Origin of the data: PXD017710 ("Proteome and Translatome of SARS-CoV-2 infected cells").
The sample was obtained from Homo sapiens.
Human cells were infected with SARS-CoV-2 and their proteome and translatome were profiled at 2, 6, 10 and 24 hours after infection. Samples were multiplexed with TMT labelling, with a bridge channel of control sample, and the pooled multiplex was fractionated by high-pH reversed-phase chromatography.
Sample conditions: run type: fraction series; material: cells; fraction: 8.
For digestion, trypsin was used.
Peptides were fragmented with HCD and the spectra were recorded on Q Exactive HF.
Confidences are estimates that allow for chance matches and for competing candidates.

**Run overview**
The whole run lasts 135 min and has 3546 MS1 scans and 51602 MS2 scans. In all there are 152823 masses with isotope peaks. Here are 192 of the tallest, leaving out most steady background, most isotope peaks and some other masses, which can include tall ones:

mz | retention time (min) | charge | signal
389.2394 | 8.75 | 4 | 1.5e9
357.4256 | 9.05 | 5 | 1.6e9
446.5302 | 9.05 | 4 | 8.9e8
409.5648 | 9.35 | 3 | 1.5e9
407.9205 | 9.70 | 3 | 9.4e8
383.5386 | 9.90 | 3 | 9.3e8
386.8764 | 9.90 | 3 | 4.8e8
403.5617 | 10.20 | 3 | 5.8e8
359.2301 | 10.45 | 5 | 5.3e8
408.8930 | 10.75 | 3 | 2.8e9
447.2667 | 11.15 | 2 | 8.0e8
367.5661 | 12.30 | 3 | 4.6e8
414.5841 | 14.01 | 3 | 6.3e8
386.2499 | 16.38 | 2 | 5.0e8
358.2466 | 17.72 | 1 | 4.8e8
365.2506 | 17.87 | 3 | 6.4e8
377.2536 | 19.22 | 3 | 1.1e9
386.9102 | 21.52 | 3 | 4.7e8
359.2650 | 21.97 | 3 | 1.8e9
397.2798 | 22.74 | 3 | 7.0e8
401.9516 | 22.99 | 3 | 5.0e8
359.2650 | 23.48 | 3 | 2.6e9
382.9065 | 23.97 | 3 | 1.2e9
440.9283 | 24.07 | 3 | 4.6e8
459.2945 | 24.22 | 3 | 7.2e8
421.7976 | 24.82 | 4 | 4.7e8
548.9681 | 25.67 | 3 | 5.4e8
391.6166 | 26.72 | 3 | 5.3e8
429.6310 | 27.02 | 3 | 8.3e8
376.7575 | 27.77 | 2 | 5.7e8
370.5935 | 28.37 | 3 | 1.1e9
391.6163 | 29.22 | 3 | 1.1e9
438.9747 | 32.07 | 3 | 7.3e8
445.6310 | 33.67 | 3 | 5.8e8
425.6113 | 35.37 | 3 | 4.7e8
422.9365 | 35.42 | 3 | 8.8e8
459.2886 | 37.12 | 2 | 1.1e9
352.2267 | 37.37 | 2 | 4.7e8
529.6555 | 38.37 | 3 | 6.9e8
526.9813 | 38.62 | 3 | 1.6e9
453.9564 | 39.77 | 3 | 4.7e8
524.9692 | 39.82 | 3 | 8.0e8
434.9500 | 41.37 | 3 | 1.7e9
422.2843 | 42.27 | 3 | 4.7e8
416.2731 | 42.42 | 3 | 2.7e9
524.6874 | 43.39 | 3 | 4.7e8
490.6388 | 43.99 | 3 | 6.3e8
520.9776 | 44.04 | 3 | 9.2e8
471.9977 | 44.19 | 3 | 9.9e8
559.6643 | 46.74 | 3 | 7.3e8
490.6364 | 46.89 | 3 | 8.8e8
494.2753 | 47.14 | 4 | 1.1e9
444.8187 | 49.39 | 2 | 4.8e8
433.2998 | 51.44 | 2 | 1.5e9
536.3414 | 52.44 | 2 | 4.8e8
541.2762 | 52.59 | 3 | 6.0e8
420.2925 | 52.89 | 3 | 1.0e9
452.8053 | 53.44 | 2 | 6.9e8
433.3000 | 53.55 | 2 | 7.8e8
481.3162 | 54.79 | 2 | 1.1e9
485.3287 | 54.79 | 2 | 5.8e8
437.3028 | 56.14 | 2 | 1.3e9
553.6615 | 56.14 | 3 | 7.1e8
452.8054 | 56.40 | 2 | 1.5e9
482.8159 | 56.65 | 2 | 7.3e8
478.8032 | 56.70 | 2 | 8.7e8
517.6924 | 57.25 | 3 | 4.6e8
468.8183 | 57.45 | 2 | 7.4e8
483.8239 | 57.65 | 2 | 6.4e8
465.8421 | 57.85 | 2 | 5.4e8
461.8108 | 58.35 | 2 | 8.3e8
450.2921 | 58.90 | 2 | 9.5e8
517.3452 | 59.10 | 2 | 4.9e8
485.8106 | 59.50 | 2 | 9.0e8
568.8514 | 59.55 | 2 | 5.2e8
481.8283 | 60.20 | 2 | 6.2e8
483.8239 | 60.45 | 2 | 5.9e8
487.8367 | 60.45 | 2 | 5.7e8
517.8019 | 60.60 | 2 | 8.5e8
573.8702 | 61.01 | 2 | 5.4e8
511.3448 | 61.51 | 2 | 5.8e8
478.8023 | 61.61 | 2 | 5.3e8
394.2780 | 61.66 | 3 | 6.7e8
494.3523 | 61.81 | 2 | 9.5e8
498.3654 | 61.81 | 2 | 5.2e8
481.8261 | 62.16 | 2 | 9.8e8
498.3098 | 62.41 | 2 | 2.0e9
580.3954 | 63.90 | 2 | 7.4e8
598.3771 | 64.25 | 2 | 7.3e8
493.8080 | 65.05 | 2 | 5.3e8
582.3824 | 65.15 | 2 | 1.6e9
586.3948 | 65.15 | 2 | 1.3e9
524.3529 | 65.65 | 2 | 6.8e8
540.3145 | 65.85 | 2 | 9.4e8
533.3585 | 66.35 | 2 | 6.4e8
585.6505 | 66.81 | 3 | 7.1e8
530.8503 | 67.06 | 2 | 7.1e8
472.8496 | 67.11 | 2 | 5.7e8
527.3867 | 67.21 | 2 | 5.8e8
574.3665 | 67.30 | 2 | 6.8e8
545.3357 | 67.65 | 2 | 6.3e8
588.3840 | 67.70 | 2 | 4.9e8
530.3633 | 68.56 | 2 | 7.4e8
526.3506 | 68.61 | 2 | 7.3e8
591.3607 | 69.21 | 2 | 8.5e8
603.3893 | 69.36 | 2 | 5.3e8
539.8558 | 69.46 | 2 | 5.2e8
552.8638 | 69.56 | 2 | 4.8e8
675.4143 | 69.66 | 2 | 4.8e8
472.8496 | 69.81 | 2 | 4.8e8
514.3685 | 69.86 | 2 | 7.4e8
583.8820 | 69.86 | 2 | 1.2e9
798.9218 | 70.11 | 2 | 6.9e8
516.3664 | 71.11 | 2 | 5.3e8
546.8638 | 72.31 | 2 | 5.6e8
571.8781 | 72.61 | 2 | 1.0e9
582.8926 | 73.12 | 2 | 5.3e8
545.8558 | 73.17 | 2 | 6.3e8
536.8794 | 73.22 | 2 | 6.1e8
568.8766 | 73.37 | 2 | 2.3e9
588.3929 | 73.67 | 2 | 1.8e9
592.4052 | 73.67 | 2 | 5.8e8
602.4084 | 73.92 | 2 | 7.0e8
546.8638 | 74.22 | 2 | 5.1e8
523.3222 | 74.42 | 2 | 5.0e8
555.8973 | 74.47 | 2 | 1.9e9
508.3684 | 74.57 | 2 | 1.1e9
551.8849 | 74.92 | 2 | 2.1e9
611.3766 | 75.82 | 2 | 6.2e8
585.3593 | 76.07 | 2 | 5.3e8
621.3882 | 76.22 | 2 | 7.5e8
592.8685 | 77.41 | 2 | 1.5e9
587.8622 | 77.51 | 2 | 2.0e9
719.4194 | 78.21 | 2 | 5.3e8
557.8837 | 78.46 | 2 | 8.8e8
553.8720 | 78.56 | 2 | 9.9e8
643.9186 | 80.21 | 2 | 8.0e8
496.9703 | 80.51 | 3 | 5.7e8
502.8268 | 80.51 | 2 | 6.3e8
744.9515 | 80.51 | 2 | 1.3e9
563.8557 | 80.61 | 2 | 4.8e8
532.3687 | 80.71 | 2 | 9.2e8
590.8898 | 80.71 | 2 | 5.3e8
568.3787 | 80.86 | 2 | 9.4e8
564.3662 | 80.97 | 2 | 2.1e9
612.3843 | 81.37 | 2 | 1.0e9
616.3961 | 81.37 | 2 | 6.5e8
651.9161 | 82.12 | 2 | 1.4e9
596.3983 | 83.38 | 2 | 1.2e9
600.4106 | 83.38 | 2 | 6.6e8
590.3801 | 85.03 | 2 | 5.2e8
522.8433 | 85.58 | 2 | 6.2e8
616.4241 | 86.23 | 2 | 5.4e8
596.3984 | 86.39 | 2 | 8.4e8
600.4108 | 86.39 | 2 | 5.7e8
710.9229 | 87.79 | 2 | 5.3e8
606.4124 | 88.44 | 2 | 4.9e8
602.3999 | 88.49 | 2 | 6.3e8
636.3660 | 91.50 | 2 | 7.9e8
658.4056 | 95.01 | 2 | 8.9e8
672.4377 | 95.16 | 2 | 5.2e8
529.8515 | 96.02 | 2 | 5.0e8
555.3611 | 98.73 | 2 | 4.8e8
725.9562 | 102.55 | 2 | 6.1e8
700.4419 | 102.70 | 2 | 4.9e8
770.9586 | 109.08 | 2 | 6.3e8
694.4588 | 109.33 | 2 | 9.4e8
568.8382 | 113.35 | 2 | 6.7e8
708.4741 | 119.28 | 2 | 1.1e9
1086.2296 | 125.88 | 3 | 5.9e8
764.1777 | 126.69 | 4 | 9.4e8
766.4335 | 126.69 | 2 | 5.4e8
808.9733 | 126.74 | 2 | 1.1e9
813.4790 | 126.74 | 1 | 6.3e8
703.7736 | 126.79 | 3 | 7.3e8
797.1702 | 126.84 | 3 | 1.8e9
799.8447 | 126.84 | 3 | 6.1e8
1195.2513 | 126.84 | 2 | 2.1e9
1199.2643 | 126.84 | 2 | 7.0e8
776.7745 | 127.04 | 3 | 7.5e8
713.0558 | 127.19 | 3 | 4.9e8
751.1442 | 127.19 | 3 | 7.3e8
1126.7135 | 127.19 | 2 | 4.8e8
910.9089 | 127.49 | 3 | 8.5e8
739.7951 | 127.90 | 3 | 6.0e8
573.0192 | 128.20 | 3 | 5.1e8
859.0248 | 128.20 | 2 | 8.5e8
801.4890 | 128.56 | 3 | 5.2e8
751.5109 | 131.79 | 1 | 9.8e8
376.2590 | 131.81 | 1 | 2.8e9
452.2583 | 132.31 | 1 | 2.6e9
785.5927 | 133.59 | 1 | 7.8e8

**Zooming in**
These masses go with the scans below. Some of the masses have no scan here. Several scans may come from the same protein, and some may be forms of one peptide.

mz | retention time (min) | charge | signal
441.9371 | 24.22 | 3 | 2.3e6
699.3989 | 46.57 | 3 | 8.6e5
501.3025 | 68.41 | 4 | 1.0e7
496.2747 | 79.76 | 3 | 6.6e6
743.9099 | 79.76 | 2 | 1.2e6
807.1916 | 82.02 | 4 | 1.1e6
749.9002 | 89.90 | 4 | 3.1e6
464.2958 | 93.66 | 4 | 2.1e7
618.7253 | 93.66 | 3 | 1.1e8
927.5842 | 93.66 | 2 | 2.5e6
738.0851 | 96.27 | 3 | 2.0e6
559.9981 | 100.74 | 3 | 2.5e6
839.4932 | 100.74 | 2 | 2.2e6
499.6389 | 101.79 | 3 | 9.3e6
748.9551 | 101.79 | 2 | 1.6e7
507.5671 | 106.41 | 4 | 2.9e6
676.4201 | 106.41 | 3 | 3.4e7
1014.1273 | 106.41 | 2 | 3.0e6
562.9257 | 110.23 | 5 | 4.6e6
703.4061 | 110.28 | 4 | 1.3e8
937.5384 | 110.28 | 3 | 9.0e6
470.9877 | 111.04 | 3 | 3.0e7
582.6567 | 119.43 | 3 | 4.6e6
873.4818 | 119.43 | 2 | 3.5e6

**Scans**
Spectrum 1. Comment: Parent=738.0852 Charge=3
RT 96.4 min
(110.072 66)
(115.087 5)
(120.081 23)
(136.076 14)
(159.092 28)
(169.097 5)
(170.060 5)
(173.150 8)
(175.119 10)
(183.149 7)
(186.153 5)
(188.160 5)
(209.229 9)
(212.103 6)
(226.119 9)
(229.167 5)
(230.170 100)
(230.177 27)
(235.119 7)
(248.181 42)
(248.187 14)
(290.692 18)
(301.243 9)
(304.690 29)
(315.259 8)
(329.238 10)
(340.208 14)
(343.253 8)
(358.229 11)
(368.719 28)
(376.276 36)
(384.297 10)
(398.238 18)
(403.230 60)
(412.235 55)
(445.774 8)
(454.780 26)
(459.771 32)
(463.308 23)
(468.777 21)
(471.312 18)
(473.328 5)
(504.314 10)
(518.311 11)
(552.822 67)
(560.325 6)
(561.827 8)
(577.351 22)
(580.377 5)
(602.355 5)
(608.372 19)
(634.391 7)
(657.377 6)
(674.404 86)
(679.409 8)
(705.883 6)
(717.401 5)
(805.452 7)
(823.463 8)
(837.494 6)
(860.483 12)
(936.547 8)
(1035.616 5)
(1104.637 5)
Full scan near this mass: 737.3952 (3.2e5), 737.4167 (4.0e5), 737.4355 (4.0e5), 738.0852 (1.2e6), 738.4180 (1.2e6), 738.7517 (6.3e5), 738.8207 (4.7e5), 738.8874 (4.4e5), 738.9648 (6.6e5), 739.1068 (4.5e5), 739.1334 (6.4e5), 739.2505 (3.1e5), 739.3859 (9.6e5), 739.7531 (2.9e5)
Peptide call: [TMT6plex]-QLHAGSLVSVMWPNSK[TMT6plex]
Certainty: 99%
From: Mitofusin-2 (MFN2, O95140)
Labelled peaks:
  110.072 Imm-H
  159.092 Imm-W
  212.103 internal-PN
  230.170 whole tag
  304.690 b3(2+)
  340.208 b4(2+)
  358.229 b1
  368.719 b5(2+)
  376.276 y1
  403.230 b6-H2O(2+)
  412.235 b6(2+)
  459.771 b7-H2O(2+)
  463.308 y2
  468.777 b7(2+)
  471.312 b2
  518.311 b8(2+)
  552.822 b9-H2O(2+)
  560.325 y3-NH3
  561.827 b9(2+)
  577.351 y3
  580.377 a3
  602.355 b10-H2O(2+)
  608.372 b3
  657.377 y4-NH3
  674.404 y4
  679.409 b4
  805.452 b6-H2O
  823.463 b6
  860.483 y5
  936.547 b7
  1035.616 b8
  1104.637 b9-H2O

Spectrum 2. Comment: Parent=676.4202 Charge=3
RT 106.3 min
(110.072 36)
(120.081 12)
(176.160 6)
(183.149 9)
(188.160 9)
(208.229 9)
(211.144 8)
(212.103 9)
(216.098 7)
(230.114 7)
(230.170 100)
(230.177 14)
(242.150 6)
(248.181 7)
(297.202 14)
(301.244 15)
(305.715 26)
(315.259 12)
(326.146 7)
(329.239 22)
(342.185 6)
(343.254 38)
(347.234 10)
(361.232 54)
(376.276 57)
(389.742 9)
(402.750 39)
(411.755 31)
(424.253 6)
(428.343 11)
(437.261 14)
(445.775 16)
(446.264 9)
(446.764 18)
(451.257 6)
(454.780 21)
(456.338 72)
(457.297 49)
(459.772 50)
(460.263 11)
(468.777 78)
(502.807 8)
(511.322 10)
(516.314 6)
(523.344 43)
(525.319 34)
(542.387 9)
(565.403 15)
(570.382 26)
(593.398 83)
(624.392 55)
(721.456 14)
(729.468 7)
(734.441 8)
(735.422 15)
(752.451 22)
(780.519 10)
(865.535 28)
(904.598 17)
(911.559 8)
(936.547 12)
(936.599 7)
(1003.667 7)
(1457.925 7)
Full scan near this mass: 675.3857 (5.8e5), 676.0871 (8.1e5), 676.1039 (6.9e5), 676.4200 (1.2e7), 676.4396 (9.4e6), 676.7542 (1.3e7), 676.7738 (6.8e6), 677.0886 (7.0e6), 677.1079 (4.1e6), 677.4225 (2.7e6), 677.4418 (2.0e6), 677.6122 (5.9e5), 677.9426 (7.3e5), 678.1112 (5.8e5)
Peptide call: [TMT6plex]-LIHQTNLILQTFK[TMT6plex]
Certainty: 99%
From: Programmed cell death protein 10 (PDCD10, Q9BUL8)
Labelled peaks:
  110.072 Imm-H
  120.081 Imm-F
  212.103 internal-QT-H2O
  216.098 internal-TN
  230.114 internal-QT
  230.170 whole tag
  242.150 internal-LQ
  297.202 b3(2+)
  315.259 a1
  343.254 b1
  361.232 b4(2+)
  376.276 y1
  402.750 b5-H2O(2+)
  411.755 b5(2+)
  428.343 a2
  456.338 b2
  459.772 b6-H2O(2+)
  460.263 b6-NH3(2+)
  468.777 b6(2+)
  516.314 b7-H2O(2+)
  523.344 y2
  525.319 b7(2+)
  565.403 a3
  593.398 b3
  624.392 y3
  721.456 b4
  734.441 y4-H2O
  735.422 y4-NH3
  752.451 y4
  865.535 y5
  936.547 b6
Likely co-fragmented peptide: [TMT6plex]-VQIPIMLVGNK[TMT6plex]K[TMT6plex] (3+), giving b2 457.297, b3 570.382, b5 780.519, y4 904.598, b6 911.559, y5 1003.667, y9 1457.925

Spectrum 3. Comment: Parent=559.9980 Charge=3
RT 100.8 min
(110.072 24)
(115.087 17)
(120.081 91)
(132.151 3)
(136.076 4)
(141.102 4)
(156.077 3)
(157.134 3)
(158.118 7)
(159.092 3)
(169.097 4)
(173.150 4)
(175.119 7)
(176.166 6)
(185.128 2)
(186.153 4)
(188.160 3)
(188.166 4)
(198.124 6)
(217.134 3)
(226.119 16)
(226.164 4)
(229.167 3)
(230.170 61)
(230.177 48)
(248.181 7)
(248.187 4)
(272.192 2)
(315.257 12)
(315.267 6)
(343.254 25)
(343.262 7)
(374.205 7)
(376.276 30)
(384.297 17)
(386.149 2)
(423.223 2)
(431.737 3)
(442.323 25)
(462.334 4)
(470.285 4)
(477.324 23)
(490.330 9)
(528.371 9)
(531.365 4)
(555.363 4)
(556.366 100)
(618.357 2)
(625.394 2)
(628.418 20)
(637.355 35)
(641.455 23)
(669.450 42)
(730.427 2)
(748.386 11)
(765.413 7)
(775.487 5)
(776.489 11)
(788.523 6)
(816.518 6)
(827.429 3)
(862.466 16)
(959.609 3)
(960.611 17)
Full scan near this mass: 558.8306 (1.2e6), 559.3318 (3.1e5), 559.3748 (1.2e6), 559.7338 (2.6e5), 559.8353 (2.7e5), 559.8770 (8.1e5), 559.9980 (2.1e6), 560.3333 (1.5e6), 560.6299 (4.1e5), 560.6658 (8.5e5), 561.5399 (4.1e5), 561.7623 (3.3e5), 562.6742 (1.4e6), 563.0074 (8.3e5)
Peptide call: [TMT6plex]-IVNLFPQC[Carbamidomethyl]TK[TMT6plex]
Certainty: 99%
From: Secernin-3 (SCRN3, Q0VDG4)
Labelled peaks:
  120.081 Imm-F
  198.124 internal-PQ-CO
  226.119 internal-PQ
  230.170 whole tag
  315.257 a1
  343.254 b1
  374.205 y4-H2O(2+)
  376.276 y1
  386.149 internal-PQC[Carbamidomethyl]
  423.223 y5-NH3(2+)
  431.737 y5(2+)
  442.323 b2
  477.324 y2
  528.371 a3
  556.366 b3
  637.355 y3
  641.455 a4
  669.450 b4
  748.386 y4-NH3
  765.413 y4
  788.523 a5
  816.518 b5
  862.466 y5

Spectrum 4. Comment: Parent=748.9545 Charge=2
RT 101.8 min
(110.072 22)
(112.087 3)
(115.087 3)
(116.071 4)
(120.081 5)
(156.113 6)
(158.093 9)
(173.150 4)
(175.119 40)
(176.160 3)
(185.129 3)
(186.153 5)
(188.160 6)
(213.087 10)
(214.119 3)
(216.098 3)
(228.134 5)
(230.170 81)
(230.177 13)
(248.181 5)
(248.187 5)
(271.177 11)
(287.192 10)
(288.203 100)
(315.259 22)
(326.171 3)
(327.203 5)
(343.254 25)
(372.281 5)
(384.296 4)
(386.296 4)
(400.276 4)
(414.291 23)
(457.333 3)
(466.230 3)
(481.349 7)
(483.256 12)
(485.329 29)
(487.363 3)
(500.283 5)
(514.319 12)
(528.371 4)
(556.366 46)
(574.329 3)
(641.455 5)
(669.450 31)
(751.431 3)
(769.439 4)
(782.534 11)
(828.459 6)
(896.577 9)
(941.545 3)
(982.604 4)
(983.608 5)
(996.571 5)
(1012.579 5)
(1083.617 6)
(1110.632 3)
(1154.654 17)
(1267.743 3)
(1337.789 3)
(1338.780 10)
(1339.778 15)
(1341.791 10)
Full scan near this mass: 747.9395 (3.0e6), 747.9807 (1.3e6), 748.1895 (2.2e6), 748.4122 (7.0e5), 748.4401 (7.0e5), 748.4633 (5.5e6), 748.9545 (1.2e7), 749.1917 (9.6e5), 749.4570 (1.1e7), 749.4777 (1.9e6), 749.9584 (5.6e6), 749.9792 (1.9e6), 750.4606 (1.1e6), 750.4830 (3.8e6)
Peptide call: [TMT6plex]-IAAAILNTPDLR
Certainty: 99%
From: Aspartate aminotransferase, mitochondrial (GOT2, P00505)
Labelled peaks:
  112.087 Imm-R-NH3
  158.093 y1-NH3
  175.119 y1
  185.129 internal-AI
  213.087 internal-PD
  214.119 internal-AAA
  216.098 internal-NT
  228.134 internal-LN
  230.170 whole tag
  271.177 y2-NH3
  288.203 y2
  315.259 a1
  326.171 internal-PDL
  327.203 internal-AAAI
  343.254 b1
  386.296 a2
  414.291 b2
  457.333 a3
  483.256 y4-NH3
  485.329 b3
  500.283 y4
  528.371 a4
  556.366 b4
  641.455 a5
  669.450 b5
  782.534 b6
  828.459 y7
  896.577 b7
  941.545 y8
  1012.579 y9
  1083.617 y10
  1154.654 y11

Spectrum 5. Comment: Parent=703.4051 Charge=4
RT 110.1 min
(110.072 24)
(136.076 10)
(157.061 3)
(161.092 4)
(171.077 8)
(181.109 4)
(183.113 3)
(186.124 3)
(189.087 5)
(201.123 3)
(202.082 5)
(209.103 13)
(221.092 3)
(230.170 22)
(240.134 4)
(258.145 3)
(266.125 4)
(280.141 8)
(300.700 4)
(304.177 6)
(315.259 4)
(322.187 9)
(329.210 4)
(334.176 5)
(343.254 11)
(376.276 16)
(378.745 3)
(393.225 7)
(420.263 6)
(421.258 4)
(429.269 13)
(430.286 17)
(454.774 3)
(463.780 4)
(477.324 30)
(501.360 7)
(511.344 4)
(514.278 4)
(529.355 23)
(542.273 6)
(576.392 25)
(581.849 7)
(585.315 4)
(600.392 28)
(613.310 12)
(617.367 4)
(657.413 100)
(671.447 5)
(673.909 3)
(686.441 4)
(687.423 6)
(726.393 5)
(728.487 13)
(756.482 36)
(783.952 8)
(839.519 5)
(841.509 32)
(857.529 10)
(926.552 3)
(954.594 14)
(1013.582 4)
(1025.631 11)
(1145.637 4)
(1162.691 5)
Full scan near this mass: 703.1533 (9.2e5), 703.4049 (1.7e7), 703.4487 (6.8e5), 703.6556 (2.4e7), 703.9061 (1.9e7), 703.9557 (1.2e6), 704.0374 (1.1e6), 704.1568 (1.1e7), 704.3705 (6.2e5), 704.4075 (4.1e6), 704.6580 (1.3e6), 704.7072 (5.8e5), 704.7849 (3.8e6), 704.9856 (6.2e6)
Peptide call: [TMT6plex]-ISVAGVTSSNVGYLAHAIHQVTK[TMT6plex]
Certainty: 99%
From: Aspartate aminotransferase, mitochondrial (GOT2, P00505)
Labelled peaks:
  110.072 Imm-H
  136.076 Imm-Y
  161.092 internal-TS-CO
  171.077 internal-TS-H2O
  181.109 internal-AH-CO
  183.113 internal-VT-H2O
  189.087 internal-TS
  201.123 internal-VT
  202.082 internal-SN
  209.103 internal-AH
  221.092 internal-GY
  230.170 whole tag
  240.134 internal-SVA-H2O
  258.145 internal-SVA
  266.125 internal-HQ
  280.141 internal-AHA
  315.259 a1
  322.187 internal-LAH
  334.176 internal-GYL
  343.254 b1
  376.276 y1
  393.225 internal-LAHA
  421.258 y5(2+)
  430.286 b2
  477.324 y2
  501.360 a3
  511.344 b3-H2O
  529.355 b3
  576.392 y3
  581.849 y8(2+)
  600.392 b4
  617.367 y9(2+)
  657.413 b5
  673.909 y10(2+)
  686.441 y4-H2O
  687.423 y4-NH3
  728.487 a6
  756.482 b6
  783.952 y12(2+)
  839.519 b7-H2O
  841.509 y5
  857.529 b7
  926.552 b8-H2O
  954.594 y6
  1013.582 b9-H2O
  1025.631 y7
  1145.637 b10
  1162.691 y8

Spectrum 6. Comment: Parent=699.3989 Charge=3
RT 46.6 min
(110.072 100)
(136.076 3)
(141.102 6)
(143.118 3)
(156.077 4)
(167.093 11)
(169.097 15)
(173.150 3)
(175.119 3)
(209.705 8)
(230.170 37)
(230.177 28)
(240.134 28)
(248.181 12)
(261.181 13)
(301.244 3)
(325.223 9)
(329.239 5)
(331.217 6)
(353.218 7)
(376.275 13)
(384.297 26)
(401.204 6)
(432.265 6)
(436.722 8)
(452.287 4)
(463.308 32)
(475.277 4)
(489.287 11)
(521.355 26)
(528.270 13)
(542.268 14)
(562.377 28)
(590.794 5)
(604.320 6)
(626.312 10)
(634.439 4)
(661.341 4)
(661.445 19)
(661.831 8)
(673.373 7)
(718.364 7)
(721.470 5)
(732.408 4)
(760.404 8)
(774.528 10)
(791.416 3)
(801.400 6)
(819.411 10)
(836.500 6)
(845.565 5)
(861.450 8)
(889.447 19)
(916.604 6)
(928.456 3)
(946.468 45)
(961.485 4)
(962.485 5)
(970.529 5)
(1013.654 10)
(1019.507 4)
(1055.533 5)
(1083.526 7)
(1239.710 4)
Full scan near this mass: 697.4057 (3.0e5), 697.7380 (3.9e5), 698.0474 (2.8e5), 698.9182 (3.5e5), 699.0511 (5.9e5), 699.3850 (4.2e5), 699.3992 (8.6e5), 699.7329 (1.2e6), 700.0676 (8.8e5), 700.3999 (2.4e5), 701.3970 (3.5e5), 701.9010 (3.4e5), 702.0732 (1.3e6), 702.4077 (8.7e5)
Peptide call: [TMT6plex]-TTGPSSEGHPAALVVSK[TMT6plex]
Certainty: 99%
From: Protein FAM234B (FAM234B, A2RU67)
Labelled peaks:
  110.072 Imm-H
  141.102 internal-PA-CO
  169.097 internal-PA
  230.170 whole tag
  240.134 internal-PAA
  331.217 b1
  353.218 internal-PAAL
  376.275 y1
  432.265 b2
  452.287 internal-PAALV
  463.308 y2
  489.287 b3
  542.268 b9(2+)
  562.377 y3
  590.794 b10(2+)
  626.312 b11(2+)
  661.445 y4
  661.831 b12(2+)
  673.373 b5
  732.408 a6
  760.404 b6
  774.528 y5
  845.565 y6
  861.450 a7
  889.447 b7
  916.604 y7
  928.456 b8-H2O
  946.468 b8
  1013.654 y8
  1055.533 a9
  1083.526 b9

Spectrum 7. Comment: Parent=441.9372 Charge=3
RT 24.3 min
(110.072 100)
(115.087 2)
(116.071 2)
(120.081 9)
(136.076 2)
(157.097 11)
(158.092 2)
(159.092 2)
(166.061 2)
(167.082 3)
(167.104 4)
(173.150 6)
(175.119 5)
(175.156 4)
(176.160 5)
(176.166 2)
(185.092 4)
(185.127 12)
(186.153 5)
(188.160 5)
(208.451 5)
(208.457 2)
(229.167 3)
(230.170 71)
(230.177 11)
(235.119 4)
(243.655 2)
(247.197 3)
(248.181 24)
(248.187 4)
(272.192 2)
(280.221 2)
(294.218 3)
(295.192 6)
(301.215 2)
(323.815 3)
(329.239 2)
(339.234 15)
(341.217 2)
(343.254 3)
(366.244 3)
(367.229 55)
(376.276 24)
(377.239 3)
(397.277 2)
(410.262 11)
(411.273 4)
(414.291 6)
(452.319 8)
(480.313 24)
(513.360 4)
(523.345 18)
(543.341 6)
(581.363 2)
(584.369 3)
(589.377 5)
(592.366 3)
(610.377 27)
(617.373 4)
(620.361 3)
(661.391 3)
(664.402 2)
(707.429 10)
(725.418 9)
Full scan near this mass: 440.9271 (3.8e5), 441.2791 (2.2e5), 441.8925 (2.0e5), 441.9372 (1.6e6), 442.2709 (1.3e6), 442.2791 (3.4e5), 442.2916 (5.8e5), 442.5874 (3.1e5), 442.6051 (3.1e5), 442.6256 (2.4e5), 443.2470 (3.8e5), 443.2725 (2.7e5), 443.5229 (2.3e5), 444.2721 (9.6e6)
Peptide call: [TMT6plex]-HIHPSFK[TMT6plex]
Certainty: 98%
From: SH3 domain-binding protein 4 (SH3BP4, Q9P0V3)
Labelled peaks:
  110.072 Imm-H
  120.081 Imm-F
  157.097 internal-PS-CO
  167.082 internal-PS-H2O
  185.092 internal-PS
  230.170 whole tag
  235.119 internal-HP
  339.234 a1
  367.229 b1
  376.276 y1
  452.319 a2
  480.313 b2
  523.345 y2
  589.377 a3
  592.366 y3-H2O
  610.377 y3
  617.373 b3
  707.429 y4

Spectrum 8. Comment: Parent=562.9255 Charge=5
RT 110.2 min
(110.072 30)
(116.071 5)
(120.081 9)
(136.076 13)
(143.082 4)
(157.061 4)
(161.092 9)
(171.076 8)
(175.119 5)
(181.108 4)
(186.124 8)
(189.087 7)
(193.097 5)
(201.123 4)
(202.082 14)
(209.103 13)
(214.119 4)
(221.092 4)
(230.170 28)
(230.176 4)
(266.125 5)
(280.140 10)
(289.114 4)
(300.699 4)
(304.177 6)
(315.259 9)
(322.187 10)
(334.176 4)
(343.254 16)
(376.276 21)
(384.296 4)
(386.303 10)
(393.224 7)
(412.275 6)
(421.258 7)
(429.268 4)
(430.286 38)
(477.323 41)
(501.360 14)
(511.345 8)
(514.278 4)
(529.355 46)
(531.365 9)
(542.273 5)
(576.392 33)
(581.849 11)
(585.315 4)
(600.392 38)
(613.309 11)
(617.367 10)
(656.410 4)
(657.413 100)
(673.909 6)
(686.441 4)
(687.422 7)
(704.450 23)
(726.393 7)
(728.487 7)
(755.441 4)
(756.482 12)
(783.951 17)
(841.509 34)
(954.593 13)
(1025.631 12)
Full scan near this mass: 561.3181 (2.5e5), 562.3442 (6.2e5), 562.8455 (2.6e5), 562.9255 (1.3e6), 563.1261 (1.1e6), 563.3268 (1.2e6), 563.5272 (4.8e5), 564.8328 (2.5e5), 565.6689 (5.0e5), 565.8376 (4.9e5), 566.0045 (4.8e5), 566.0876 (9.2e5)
The same neutral mass as scan 5, in a different charge state and at about the same time. Shared peaks include that scan's y5, y5(2+), y6, y7, y8(2+), y9(2+), y10(2+) and y12(2+).
Peptide call: [TMT6plex]-ISVAGVTSSNVGYLAHAIHQVTK[TMT6plex]
Certainty: 99%
From: Aspartate aminotransferase, mitochondrial (GOT2, P00505)
Labelled peaks:
  110.072 Imm-H
  136.076 Imm-Y
  161.092 internal-TS-CO
  171.076 internal-TS-H2O
  181.108 internal-AH-CO
  186.124 internal-NV-CO
  189.087 internal-TS
  193.097 internal-GY-CO
  201.123 internal-VT
  202.082 internal-SN
  209.103 internal-AH
  214.119 internal-NV
  221.092 internal-GY
  230.170 whole tag
  266.125 internal-HQ
  280.140 internal-AHA
  289.114 internal-SSN
  315.259 a1
  322.187 internal-LAH
  334.176 internal-GYL
  343.254 b1
  376.276 y1
  393.224 internal-LAHA
  412.275 b2-H2O
  421.258 y5(2+)
  430.286 b2
  477.323 y2
  501.360 a3
  511.345 b3-H2O
  529.355 b3
  576.392 y3
  581.849 y8(2+)
  600.392 b4
  617.367 y9(2+)
  657.413 b5
  673.909 y10(2+)
  686.441 y4-H2O
  687.422 y4-NH3
  704.450 y4
  728.487 a6
  755.441 y11(2+)
  756.482 b6
  783.951 y12(2+)
  841.509 y5
  954.593 y6
  1025.631 y7

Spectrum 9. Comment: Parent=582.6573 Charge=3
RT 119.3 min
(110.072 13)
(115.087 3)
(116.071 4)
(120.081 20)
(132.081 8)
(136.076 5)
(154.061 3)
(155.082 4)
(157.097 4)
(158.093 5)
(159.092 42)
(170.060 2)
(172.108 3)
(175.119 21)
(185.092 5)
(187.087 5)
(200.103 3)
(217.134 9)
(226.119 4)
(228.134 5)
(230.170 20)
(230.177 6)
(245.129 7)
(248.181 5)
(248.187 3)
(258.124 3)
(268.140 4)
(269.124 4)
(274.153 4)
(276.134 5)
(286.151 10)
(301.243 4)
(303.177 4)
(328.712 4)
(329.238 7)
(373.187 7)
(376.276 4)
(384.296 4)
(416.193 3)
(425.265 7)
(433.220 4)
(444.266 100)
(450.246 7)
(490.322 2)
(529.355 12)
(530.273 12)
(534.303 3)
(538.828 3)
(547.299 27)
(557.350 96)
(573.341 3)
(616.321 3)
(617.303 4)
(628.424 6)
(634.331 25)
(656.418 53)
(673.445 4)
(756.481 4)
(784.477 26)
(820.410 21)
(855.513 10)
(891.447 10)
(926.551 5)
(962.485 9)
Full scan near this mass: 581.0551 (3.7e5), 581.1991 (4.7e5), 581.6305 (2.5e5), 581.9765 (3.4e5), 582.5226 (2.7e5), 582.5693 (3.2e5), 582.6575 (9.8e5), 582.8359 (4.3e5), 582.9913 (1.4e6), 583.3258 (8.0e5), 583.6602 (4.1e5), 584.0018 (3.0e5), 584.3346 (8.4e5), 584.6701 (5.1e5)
Peptide call: [TMT6plex]-VDIVQAAWSPFQR
Certainty: 99%
From: Vitamin K-dependent gamma-carboxylase (GGCX, P38435)
Labelled peaks:
  120.081 Imm-F
  157.097 internal-SP-CO
  158.093 y1-NH3
  159.092 Imm-W
  172.108 internal-QA-CO
  175.119 y1
  185.092 internal-SP
  200.103 internal-QA
  217.134 internal-PF-CO
  228.134 internal-VQ
  230.170 whole tag
  245.129 internal-PF
  258.124 internal-AW
  274.153 y4(2+)
  276.134 internal-FQ
  286.151 y2-NH3
  301.243 a1
  303.177 y2
  329.238 b1
  373.187 internal-PFQ
  416.193 internal-AAWS
  433.220 y3-NH3
  444.266 b2
  450.246 y3
  529.355 a3
  530.273 y4-NH3
  547.299 y4
  557.350 b3
  616.321 y5-H2O
  617.303 y5-NH3
  628.424 a4
  634.331 y5
  656.418 b4
  756.481 a5
  784.477 b5
  820.410 y6
  855.513 b6
  891.447 y7
  926.551 b7
  962.485 y8

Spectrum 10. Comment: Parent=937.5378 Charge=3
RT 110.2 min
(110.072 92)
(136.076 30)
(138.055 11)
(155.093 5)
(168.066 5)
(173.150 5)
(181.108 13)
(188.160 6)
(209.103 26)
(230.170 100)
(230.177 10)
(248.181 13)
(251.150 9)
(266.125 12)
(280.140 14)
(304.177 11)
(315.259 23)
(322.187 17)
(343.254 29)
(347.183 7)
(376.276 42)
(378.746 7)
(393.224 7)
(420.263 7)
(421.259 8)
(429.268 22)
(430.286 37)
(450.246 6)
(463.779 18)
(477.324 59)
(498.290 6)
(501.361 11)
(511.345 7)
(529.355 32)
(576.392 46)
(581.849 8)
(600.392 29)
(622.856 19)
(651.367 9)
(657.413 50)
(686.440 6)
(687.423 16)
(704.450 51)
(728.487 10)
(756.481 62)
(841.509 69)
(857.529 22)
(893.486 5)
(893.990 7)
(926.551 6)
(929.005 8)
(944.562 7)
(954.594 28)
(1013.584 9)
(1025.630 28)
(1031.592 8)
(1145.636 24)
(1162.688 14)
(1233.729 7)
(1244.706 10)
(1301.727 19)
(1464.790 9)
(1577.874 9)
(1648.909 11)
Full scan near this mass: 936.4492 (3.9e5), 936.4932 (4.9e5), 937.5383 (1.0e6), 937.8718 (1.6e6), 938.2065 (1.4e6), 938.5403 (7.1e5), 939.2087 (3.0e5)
Same neutral mass as scan 5, at another charge and at about the same time. The peaks in common include that scan's y2, y3, y5, y5(2+), y6, y7, y8 and y8(2+).
Peptide call: [TMT6plex]-ISVAGVTSSNVGYLAHAIHQVTK[TMT6plex]
Certainty: 99%
From: Aspartate aminotransferase, mitochondrial (GOT2, P00505)
Labelled peaks:
  110.072 Imm-H
  136.076 Imm-Y
  181.108 internal-AH-CO
  209.103 internal-AH
  230.170 whole tag
  251.150 internal-IH
  266.125 internal-HQ
  280.140 internal-AHA
  315.259 a1
  322.187 internal-LAH
  343.254 b1
  376.276 y1
  393.224 internal-LAHA
  421.259 y5(2+)
  430.286 b2
  450.246 internal-AIHQ
  477.324 y2
  501.361 a3
  511.345 b3-H2O
  529.355 b3
  576.392 y3
  581.849 y8(2+)
  600.392 b4
  657.413 b5
  686.440 y4-H2O
  687.423 y4-NH3
  704.450 y4
  728.487 a6
  756.481 b6
  841.509 y5
  857.529 b7
  893.486 b16(2+)
  893.990 b16(2+) isotope
  926.551 b8-H2O
  929.005 b17(2+)
  944.562 b8
  954.594 y6
  1013.584 b9-H2O
  1025.630 y7
  1031.592 b9
  1145.636 b10
  1162.688 y8
  1233.729 y9
  1244.706 b11
  1301.727 b12
  1464.790 b13
  1577.874 b14
  1648.909 b15

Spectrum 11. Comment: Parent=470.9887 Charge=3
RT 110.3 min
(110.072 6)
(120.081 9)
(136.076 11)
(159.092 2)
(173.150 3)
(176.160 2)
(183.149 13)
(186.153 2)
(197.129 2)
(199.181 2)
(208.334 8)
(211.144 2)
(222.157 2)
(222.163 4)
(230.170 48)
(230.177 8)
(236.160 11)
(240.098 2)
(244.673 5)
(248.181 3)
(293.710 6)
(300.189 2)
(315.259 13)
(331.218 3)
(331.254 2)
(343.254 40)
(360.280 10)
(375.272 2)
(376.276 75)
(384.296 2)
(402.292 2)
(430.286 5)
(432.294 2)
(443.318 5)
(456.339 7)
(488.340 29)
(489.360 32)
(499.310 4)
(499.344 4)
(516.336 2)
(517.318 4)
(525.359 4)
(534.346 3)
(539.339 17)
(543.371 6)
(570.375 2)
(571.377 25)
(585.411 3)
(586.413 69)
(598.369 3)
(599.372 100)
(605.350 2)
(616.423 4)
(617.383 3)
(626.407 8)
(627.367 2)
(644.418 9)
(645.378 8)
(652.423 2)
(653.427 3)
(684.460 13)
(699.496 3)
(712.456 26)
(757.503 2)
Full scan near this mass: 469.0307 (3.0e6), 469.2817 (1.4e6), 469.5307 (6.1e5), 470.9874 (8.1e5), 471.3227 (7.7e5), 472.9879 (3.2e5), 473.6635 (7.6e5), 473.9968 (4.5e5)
Peptide call: [TMT6plex]-LQQLLPLK[TMT6plex]
Certainty: 98%
From: Vitamin K-dependent gamma-carboxylase (GGCX, P38435)
Labelled peaks:
  183.149 internal-LP-CO
  211.144 internal-LP
  230.170 whole tag
  293.710 y3(2+)
  315.259 a1
  343.254 b1
  376.276 y1
  443.318 a2
  489.360 y2
  571.377 a3
  586.413 y3
  599.372 b3
  684.460 a4
  699.496 y4
  712.456 b4
Likely co-fragmented peptide: [TMT6plex]-LISTLIYK[TMT6plex] (3+), giving b2 456.339, y2 539.339, b3 543.371, b4 644.418, y3 652.423, b5 757.503

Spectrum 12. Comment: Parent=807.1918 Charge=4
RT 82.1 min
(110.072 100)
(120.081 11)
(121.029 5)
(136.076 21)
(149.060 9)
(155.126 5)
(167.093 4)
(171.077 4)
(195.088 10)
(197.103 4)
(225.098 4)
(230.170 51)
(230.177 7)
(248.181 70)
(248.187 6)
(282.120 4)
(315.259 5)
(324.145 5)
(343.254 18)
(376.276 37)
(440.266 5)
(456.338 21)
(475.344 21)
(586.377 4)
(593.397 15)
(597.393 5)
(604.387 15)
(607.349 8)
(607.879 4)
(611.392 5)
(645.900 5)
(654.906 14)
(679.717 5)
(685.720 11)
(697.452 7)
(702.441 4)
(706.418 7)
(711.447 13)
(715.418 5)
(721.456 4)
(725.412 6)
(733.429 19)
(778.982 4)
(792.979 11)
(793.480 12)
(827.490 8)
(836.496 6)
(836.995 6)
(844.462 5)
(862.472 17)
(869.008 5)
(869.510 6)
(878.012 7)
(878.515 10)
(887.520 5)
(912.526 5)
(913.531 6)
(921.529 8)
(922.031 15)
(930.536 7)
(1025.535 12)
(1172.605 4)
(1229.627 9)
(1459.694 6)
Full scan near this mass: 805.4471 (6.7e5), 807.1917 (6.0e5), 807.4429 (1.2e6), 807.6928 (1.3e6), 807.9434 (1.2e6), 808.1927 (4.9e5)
Peptide call: TK[TMT6plex]LLHQTGLSLYSTSHGFYEEEVK[TMT6plex]
Certainty: 90%
From: Ethylmalonyl-CoA decarboxylase (ECHDC1, Q9NTX5)
Labelled peaks:
  110.072 Imm-H
  120.081 Imm-F
  136.076 Imm-Y
  167.093 internal-HG-CO
  195.088 internal-HG
  197.103 internal-SH-CO
  225.098 internal-SH
  230.170 whole tag
  282.120 internal-SHG
  376.276 y1
  475.344 y2
  586.377 y3-H2O
  604.387 y3
  702.441 b11-H2O(2+)
  711.447 b11(2+)
  715.418 y4-H2O
  733.429 y4
  792.979 b12(2+)
  793.480 b12(2+) isotope
  827.490 b13-H2O(2+)
  844.462 y5-H2O
  862.472 y5
  878.012 b14-H2O(2+)
  878.515 b14-H2O(2+) isotope
  921.529 b15-H2O(2+)
  922.031 b15-H2O(2+) isotope
  930.536 b15(2+)
  1025.535 y6
  1172.605 y7
  1229.627 y8

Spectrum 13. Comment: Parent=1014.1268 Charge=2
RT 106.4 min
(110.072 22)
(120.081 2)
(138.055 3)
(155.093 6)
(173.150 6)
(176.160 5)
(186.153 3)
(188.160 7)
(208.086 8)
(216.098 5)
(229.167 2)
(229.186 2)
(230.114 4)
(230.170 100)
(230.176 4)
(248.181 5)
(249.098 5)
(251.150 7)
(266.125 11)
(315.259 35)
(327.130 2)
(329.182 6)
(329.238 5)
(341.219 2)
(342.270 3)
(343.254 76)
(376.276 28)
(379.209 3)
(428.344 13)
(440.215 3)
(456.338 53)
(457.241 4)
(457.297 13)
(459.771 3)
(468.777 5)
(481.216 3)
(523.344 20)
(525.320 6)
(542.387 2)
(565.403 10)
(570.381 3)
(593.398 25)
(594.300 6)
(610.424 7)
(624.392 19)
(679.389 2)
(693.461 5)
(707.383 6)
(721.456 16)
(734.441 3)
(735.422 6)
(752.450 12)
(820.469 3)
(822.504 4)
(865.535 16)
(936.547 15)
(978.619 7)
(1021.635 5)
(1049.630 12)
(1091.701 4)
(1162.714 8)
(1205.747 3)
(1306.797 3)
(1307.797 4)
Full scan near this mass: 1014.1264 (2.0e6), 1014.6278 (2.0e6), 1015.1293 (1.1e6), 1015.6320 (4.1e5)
The same neutral mass as scan 2, in a different charge state and at about the same time. Recurring here: scan 2's b6, b6(2+), b7(2+), y1, y2, y3, y4 and y5.
Peptide call: [TMT6plex]-LIHQTNLILQTFK[TMT6plex]
Certainty: 99%
From: Programmed cell death protein 10 (PDCD10, Q9BUL8)
Labelled peaks:
  110.072 Imm-H
  120.081 Imm-F
  216.098 internal-TN
  230.114 internal-QT
  230.170 whole tag
  251.150 internal-IH
  266.125 internal-HQ
  315.259 a1
  329.182 internal-TNL
  341.219 internal-NLI
  343.254 b1
  376.276 y1
  379.209 internal-IHQ
  428.344 a2
  456.338 b2
  457.241 internal-QTNL
  459.771 b6-H2O(2+)
  468.777 b6(2+)
  481.216 internal-HQTN
  523.344 y2
  525.320 b7(2+)
  565.403 a3
  593.398 b3
  624.392 y3
  693.461 a4
  721.456 b4
  734.441 y4-H2O
  735.422 y4-NH3
  752.450 y4
  822.504 b5
  865.535 y5
  936.547 b6
  978.619 y6
  1021.635 a7
  1049.630 b7
  1091.701 y7
  1162.714 b8
  1205.747 y8
  1306.797 y9
  1307.797 y9 isotope

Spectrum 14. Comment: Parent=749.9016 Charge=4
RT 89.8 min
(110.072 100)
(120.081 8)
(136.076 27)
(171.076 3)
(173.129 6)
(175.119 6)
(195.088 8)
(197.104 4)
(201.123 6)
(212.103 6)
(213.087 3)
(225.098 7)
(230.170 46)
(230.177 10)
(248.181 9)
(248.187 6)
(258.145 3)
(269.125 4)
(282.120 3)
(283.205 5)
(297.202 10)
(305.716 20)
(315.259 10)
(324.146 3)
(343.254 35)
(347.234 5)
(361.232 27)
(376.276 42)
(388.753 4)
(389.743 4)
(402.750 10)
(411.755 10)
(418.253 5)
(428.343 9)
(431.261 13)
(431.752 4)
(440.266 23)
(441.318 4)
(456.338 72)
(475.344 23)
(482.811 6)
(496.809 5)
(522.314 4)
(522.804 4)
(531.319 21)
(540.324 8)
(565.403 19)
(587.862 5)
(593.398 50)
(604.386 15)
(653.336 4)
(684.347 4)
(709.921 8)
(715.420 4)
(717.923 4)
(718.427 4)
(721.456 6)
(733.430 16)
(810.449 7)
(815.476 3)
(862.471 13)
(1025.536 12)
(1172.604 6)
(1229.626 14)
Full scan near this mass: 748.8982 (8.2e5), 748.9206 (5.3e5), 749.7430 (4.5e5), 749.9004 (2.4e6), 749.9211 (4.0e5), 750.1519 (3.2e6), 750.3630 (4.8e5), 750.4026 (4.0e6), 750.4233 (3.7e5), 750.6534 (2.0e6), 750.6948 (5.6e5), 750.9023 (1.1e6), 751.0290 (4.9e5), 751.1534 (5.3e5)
Compared with scan 12, the neutral mass is about 229.16 Da lighter. Recurring here: scan 12's y1, y2, y3, y4, y5, y6, y7 and y8.
Peptide call: [TMT6plex]-LLHQTGLSLYSTSHGFYEEEVK[TMT6plex]
Certainty: 99%
From: Ethylmalonyl-CoA decarboxylase (ECHDC1, Q9NTX5)
Labelled peaks:
  110.072 Imm-H
  120.081 Imm-F
  136.076 Imm-Y
  173.129 internal-LS-CO
  195.088 internal-HG
  197.104 internal-SH-CO
  201.123 internal-LS
  225.098 internal-SH
  230.170 whole tag
  258.145 internal-GLS
  282.120 internal-SHG
  297.202 b3(2+)
  315.259 a1
  343.254 b1
  361.232 b4(2+)
  376.276 y1
  402.750 b5-H2O(2+)
  411.755 b5(2+)
  428.343 a2
  431.261 b6-H2O(2+)
  431.752 b6-NH3(2+)
  440.266 b6(2+)
  456.338 b2
  475.344 y2
  496.809 b7(2+)
  531.319 b8-H2O(2+)
  540.324 b8(2+)
  565.403 a3
  587.862 b9-H2O(2+)
  593.398 b3
  604.386 y3
  715.420 y4-H2O
  721.456 b4
  733.430 y4
  862.471 y5
  1025.536 y6
  1172.604 y7
  1229.626 y8

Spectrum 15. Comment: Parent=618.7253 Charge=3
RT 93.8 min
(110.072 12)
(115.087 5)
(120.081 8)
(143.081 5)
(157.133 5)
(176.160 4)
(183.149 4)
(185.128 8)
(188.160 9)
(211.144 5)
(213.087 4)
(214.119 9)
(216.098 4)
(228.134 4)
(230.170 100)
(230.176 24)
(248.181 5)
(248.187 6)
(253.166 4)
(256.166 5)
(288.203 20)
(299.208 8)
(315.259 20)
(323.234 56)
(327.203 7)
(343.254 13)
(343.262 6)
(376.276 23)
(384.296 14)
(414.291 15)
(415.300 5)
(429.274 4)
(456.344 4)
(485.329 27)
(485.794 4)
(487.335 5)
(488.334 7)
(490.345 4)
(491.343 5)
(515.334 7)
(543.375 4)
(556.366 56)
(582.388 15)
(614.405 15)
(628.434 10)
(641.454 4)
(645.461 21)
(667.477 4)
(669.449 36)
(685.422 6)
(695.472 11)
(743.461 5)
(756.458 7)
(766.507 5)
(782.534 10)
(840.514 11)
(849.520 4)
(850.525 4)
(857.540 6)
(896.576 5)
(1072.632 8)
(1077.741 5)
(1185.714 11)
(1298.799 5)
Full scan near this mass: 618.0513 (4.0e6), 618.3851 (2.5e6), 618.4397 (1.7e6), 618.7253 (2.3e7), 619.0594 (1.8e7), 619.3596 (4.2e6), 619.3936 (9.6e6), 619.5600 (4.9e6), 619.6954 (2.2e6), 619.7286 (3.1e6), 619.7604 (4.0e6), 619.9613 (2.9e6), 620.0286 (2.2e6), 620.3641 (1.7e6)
Relative to scan 4, this peptide measures about 357.26 Da heavier. Recurring here: scan 4's b1, b2, b3, b4, b5, b6 and b7. Shifted by that mass: scan 4's y2 to 645.461 (y3 here), y4 to 857.540 (y5 here), y7 to 1185.714 (y8 here), y8 to 1298.799 (y9 here).
Peptide call: [TMT6plex]-IAAAILNTPDLRK[TMT6plex]
Certainty: 99%
From: Aspartate aminotransferase, mitochondrial (GOT2, P00505)
Labelled peaks:
  115.087 internal-AA-CO
  143.081 internal-AA
  157.133 internal-AI-CO
  185.128 internal-AI
  213.087 internal-PD
  214.119 internal-AAA
  216.098 internal-NT
  228.134 internal-LN
  230.170 whole tag
  256.166 internal-AAI
  315.259 a1
  323.234 y3(2+)
  327.203 internal-AAAI
  343.254 b1
  376.276 y1
  414.291 b2
  429.274 y5(2+)
  485.329 b3
  556.366 b4
  628.434 y3-NH3
  641.454 a5
  645.461 y3
  669.449 b5
  685.422 y10(2+)
  743.461 y4-NH3
  756.458 y12(2+)
  782.534 b6
  840.514 y5-NH3
  857.540 y5
  896.576 b7
  1072.632 y7
  1185.714 y8
  1298.799 y9

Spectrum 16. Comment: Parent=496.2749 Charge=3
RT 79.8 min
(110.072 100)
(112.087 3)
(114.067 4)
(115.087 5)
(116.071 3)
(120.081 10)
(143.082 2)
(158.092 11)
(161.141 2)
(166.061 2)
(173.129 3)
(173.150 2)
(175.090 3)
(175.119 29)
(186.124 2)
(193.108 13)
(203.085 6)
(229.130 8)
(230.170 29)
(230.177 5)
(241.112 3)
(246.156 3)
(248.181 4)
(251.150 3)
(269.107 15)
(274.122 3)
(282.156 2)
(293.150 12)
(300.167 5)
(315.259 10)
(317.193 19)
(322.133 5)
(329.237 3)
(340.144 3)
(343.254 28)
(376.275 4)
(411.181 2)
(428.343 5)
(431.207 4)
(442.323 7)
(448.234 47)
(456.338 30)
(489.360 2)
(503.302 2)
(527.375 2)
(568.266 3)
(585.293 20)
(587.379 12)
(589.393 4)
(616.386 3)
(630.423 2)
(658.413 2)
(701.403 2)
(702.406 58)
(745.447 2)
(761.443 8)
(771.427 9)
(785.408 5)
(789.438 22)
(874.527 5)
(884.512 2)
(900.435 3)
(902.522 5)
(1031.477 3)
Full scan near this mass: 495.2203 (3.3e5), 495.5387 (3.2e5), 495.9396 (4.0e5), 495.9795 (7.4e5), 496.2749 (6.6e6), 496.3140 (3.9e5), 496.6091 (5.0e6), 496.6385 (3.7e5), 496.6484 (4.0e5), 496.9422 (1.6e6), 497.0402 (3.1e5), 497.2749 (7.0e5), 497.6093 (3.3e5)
Peptide call: [TMT6plex]-LIMDSLHMAAR
Certainty: 99%
From: Mitofusin-2 (MFN2, O95140)
Labelled peaks:
  110.072 Imm-H
  112.087 Imm-R-NH3
  115.087 internal-AA-CO
  143.082 internal-AA
  158.092 y1-NH3
  175.090 internal-MA-CO
  175.119 y1
  203.085 internal-MA
  229.130 y2-NH3
  230.170 whole tag
  241.112 internal-HM-CO
  246.156 y2
  251.150 internal-LH
  269.107 internal-HM
  274.122 internal-MAA
  293.150 y5(2+)
  300.167 y3-NH3
  315.259 a1
  317.193 y3
  340.144 internal-HMA
  343.254 b1
  411.181 internal-HMAA
  428.343 a2
  431.207 y4-NH3
  448.234 y4
  456.338 b2
  568.266 y5-NH3
  585.293 y5
  587.379 b3
  702.406 b4
  761.443 a5
  771.427 b5-H2O
  785.408 y7
  789.438 b5
  874.527 a6
  884.512 b6-H2O
  900.435 y8
  902.522 b6
  1031.477 y9

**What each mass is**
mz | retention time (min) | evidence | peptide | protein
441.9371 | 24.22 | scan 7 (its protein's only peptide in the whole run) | [TMT6plex]-HIHPSFK[TMT6plex] | SH3BP4 (rests on one peptide)
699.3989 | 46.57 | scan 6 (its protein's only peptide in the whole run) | [TMT6plex]-TTGPSSEGHPAALVVSK[TMT6plex] | FAM234B (rests on one peptide)
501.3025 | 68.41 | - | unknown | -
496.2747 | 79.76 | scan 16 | [TMT6plex]-LIMDSLHMAAR | MFN2
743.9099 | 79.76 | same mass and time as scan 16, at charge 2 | [TMT6plex]-LIMDSLHMAAR | MFN2
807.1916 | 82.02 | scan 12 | TK[TMT6plex]LLHQTGLSLYSTSHGFYEEEVK[TMT6plex] | ECHDC1
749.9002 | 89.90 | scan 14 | [TMT6plex]-LLHQTGLSLYSTSHGFYEEEVK[TMT6plex] | ECHDC1
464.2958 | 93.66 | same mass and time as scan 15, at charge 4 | [TMT6plex]-IAAAILNTPDLRK[TMT6plex] | GOT2
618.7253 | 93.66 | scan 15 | [TMT6plex]-IAAAILNTPDLRK[TMT6plex] | GOT2
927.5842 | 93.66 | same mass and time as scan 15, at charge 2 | [TMT6plex]-IAAAILNTPDLRK[TMT6plex] | GOT2
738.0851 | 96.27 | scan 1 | [TMT6plex]-QLHAGSLVSVMWPNSK[TMT6plex] | MFN2
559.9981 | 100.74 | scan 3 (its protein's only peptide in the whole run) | [TMT6plex]-IVNLFPQC[Carbamidomethyl]TK[TMT6plex] | SCRN3 (rests on one peptide)
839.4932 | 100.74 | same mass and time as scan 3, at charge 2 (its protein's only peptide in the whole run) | [TMT6plex]-IVNLFPQC[Carbamidomethyl]TK[TMT6plex] | SCRN3 (rests on one peptide)
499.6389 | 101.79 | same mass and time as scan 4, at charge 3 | [TMT6plex]-IAAAILNTPDLR | GOT2
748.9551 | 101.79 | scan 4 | [TMT6plex]-IAAAILNTPDLR | GOT2
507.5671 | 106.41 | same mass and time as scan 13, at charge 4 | [TMT6plex]-LIHQTNLILQTFK[TMT6plex] | PDCD10
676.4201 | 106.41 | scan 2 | [TMT6plex]-LIHQTNLILQTFK[TMT6plex] | PDCD10
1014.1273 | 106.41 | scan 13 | [TMT6plex]-LIHQTNLILQTFK[TMT6plex] | PDCD10
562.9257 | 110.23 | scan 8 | [TMT6plex]-ISVAGVTSSNVGYLAHAIHQVTK[TMT6plex] | GOT2
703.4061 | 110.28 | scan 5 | [TMT6plex]-ISVAGVTSSNVGYLAHAIHQVTK[TMT6plex] | GOT2
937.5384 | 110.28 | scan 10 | [TMT6plex]-ISVAGVTSSNVGYLAHAIHQVTK[TMT6plex] | GOT2
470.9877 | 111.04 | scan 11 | [TMT6plex]-LQQLLPLK[TMT6plex] | GGCX
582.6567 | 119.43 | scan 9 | [TMT6plex]-VDIVQAAWSPFQR | GGCX
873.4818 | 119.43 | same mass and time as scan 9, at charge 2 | [TMT6plex]-VDIVQAAWSPFQR | GGCX

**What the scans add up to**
- Scans 1 and 16: 2 peptides of Mitofusin-2 (MFN2, O95140). These scans cover residues 172-187 and 374-384 of its 757 residues.
- Scans 4, 5, 8, 10 and 15: 3 peptides of Aspartate aminotransferase, mitochondrial (GOT2, P00505). These scans cover residues 326-338 and 408-430 of its 430 residues.
- Scans 9 and 11: 2 peptides of Vitamin K-dependent gamma-carboxylase (GGCX, P38435). These scans cover residues 327-334 and 486-498 of its 758 residues.
- Scans 12 and 14: 2 peptides of Ethylmalonyl-CoA decarboxylase (ECHDC1, Q9NTX5). These scans cover residues 21-44 of its 307 residues.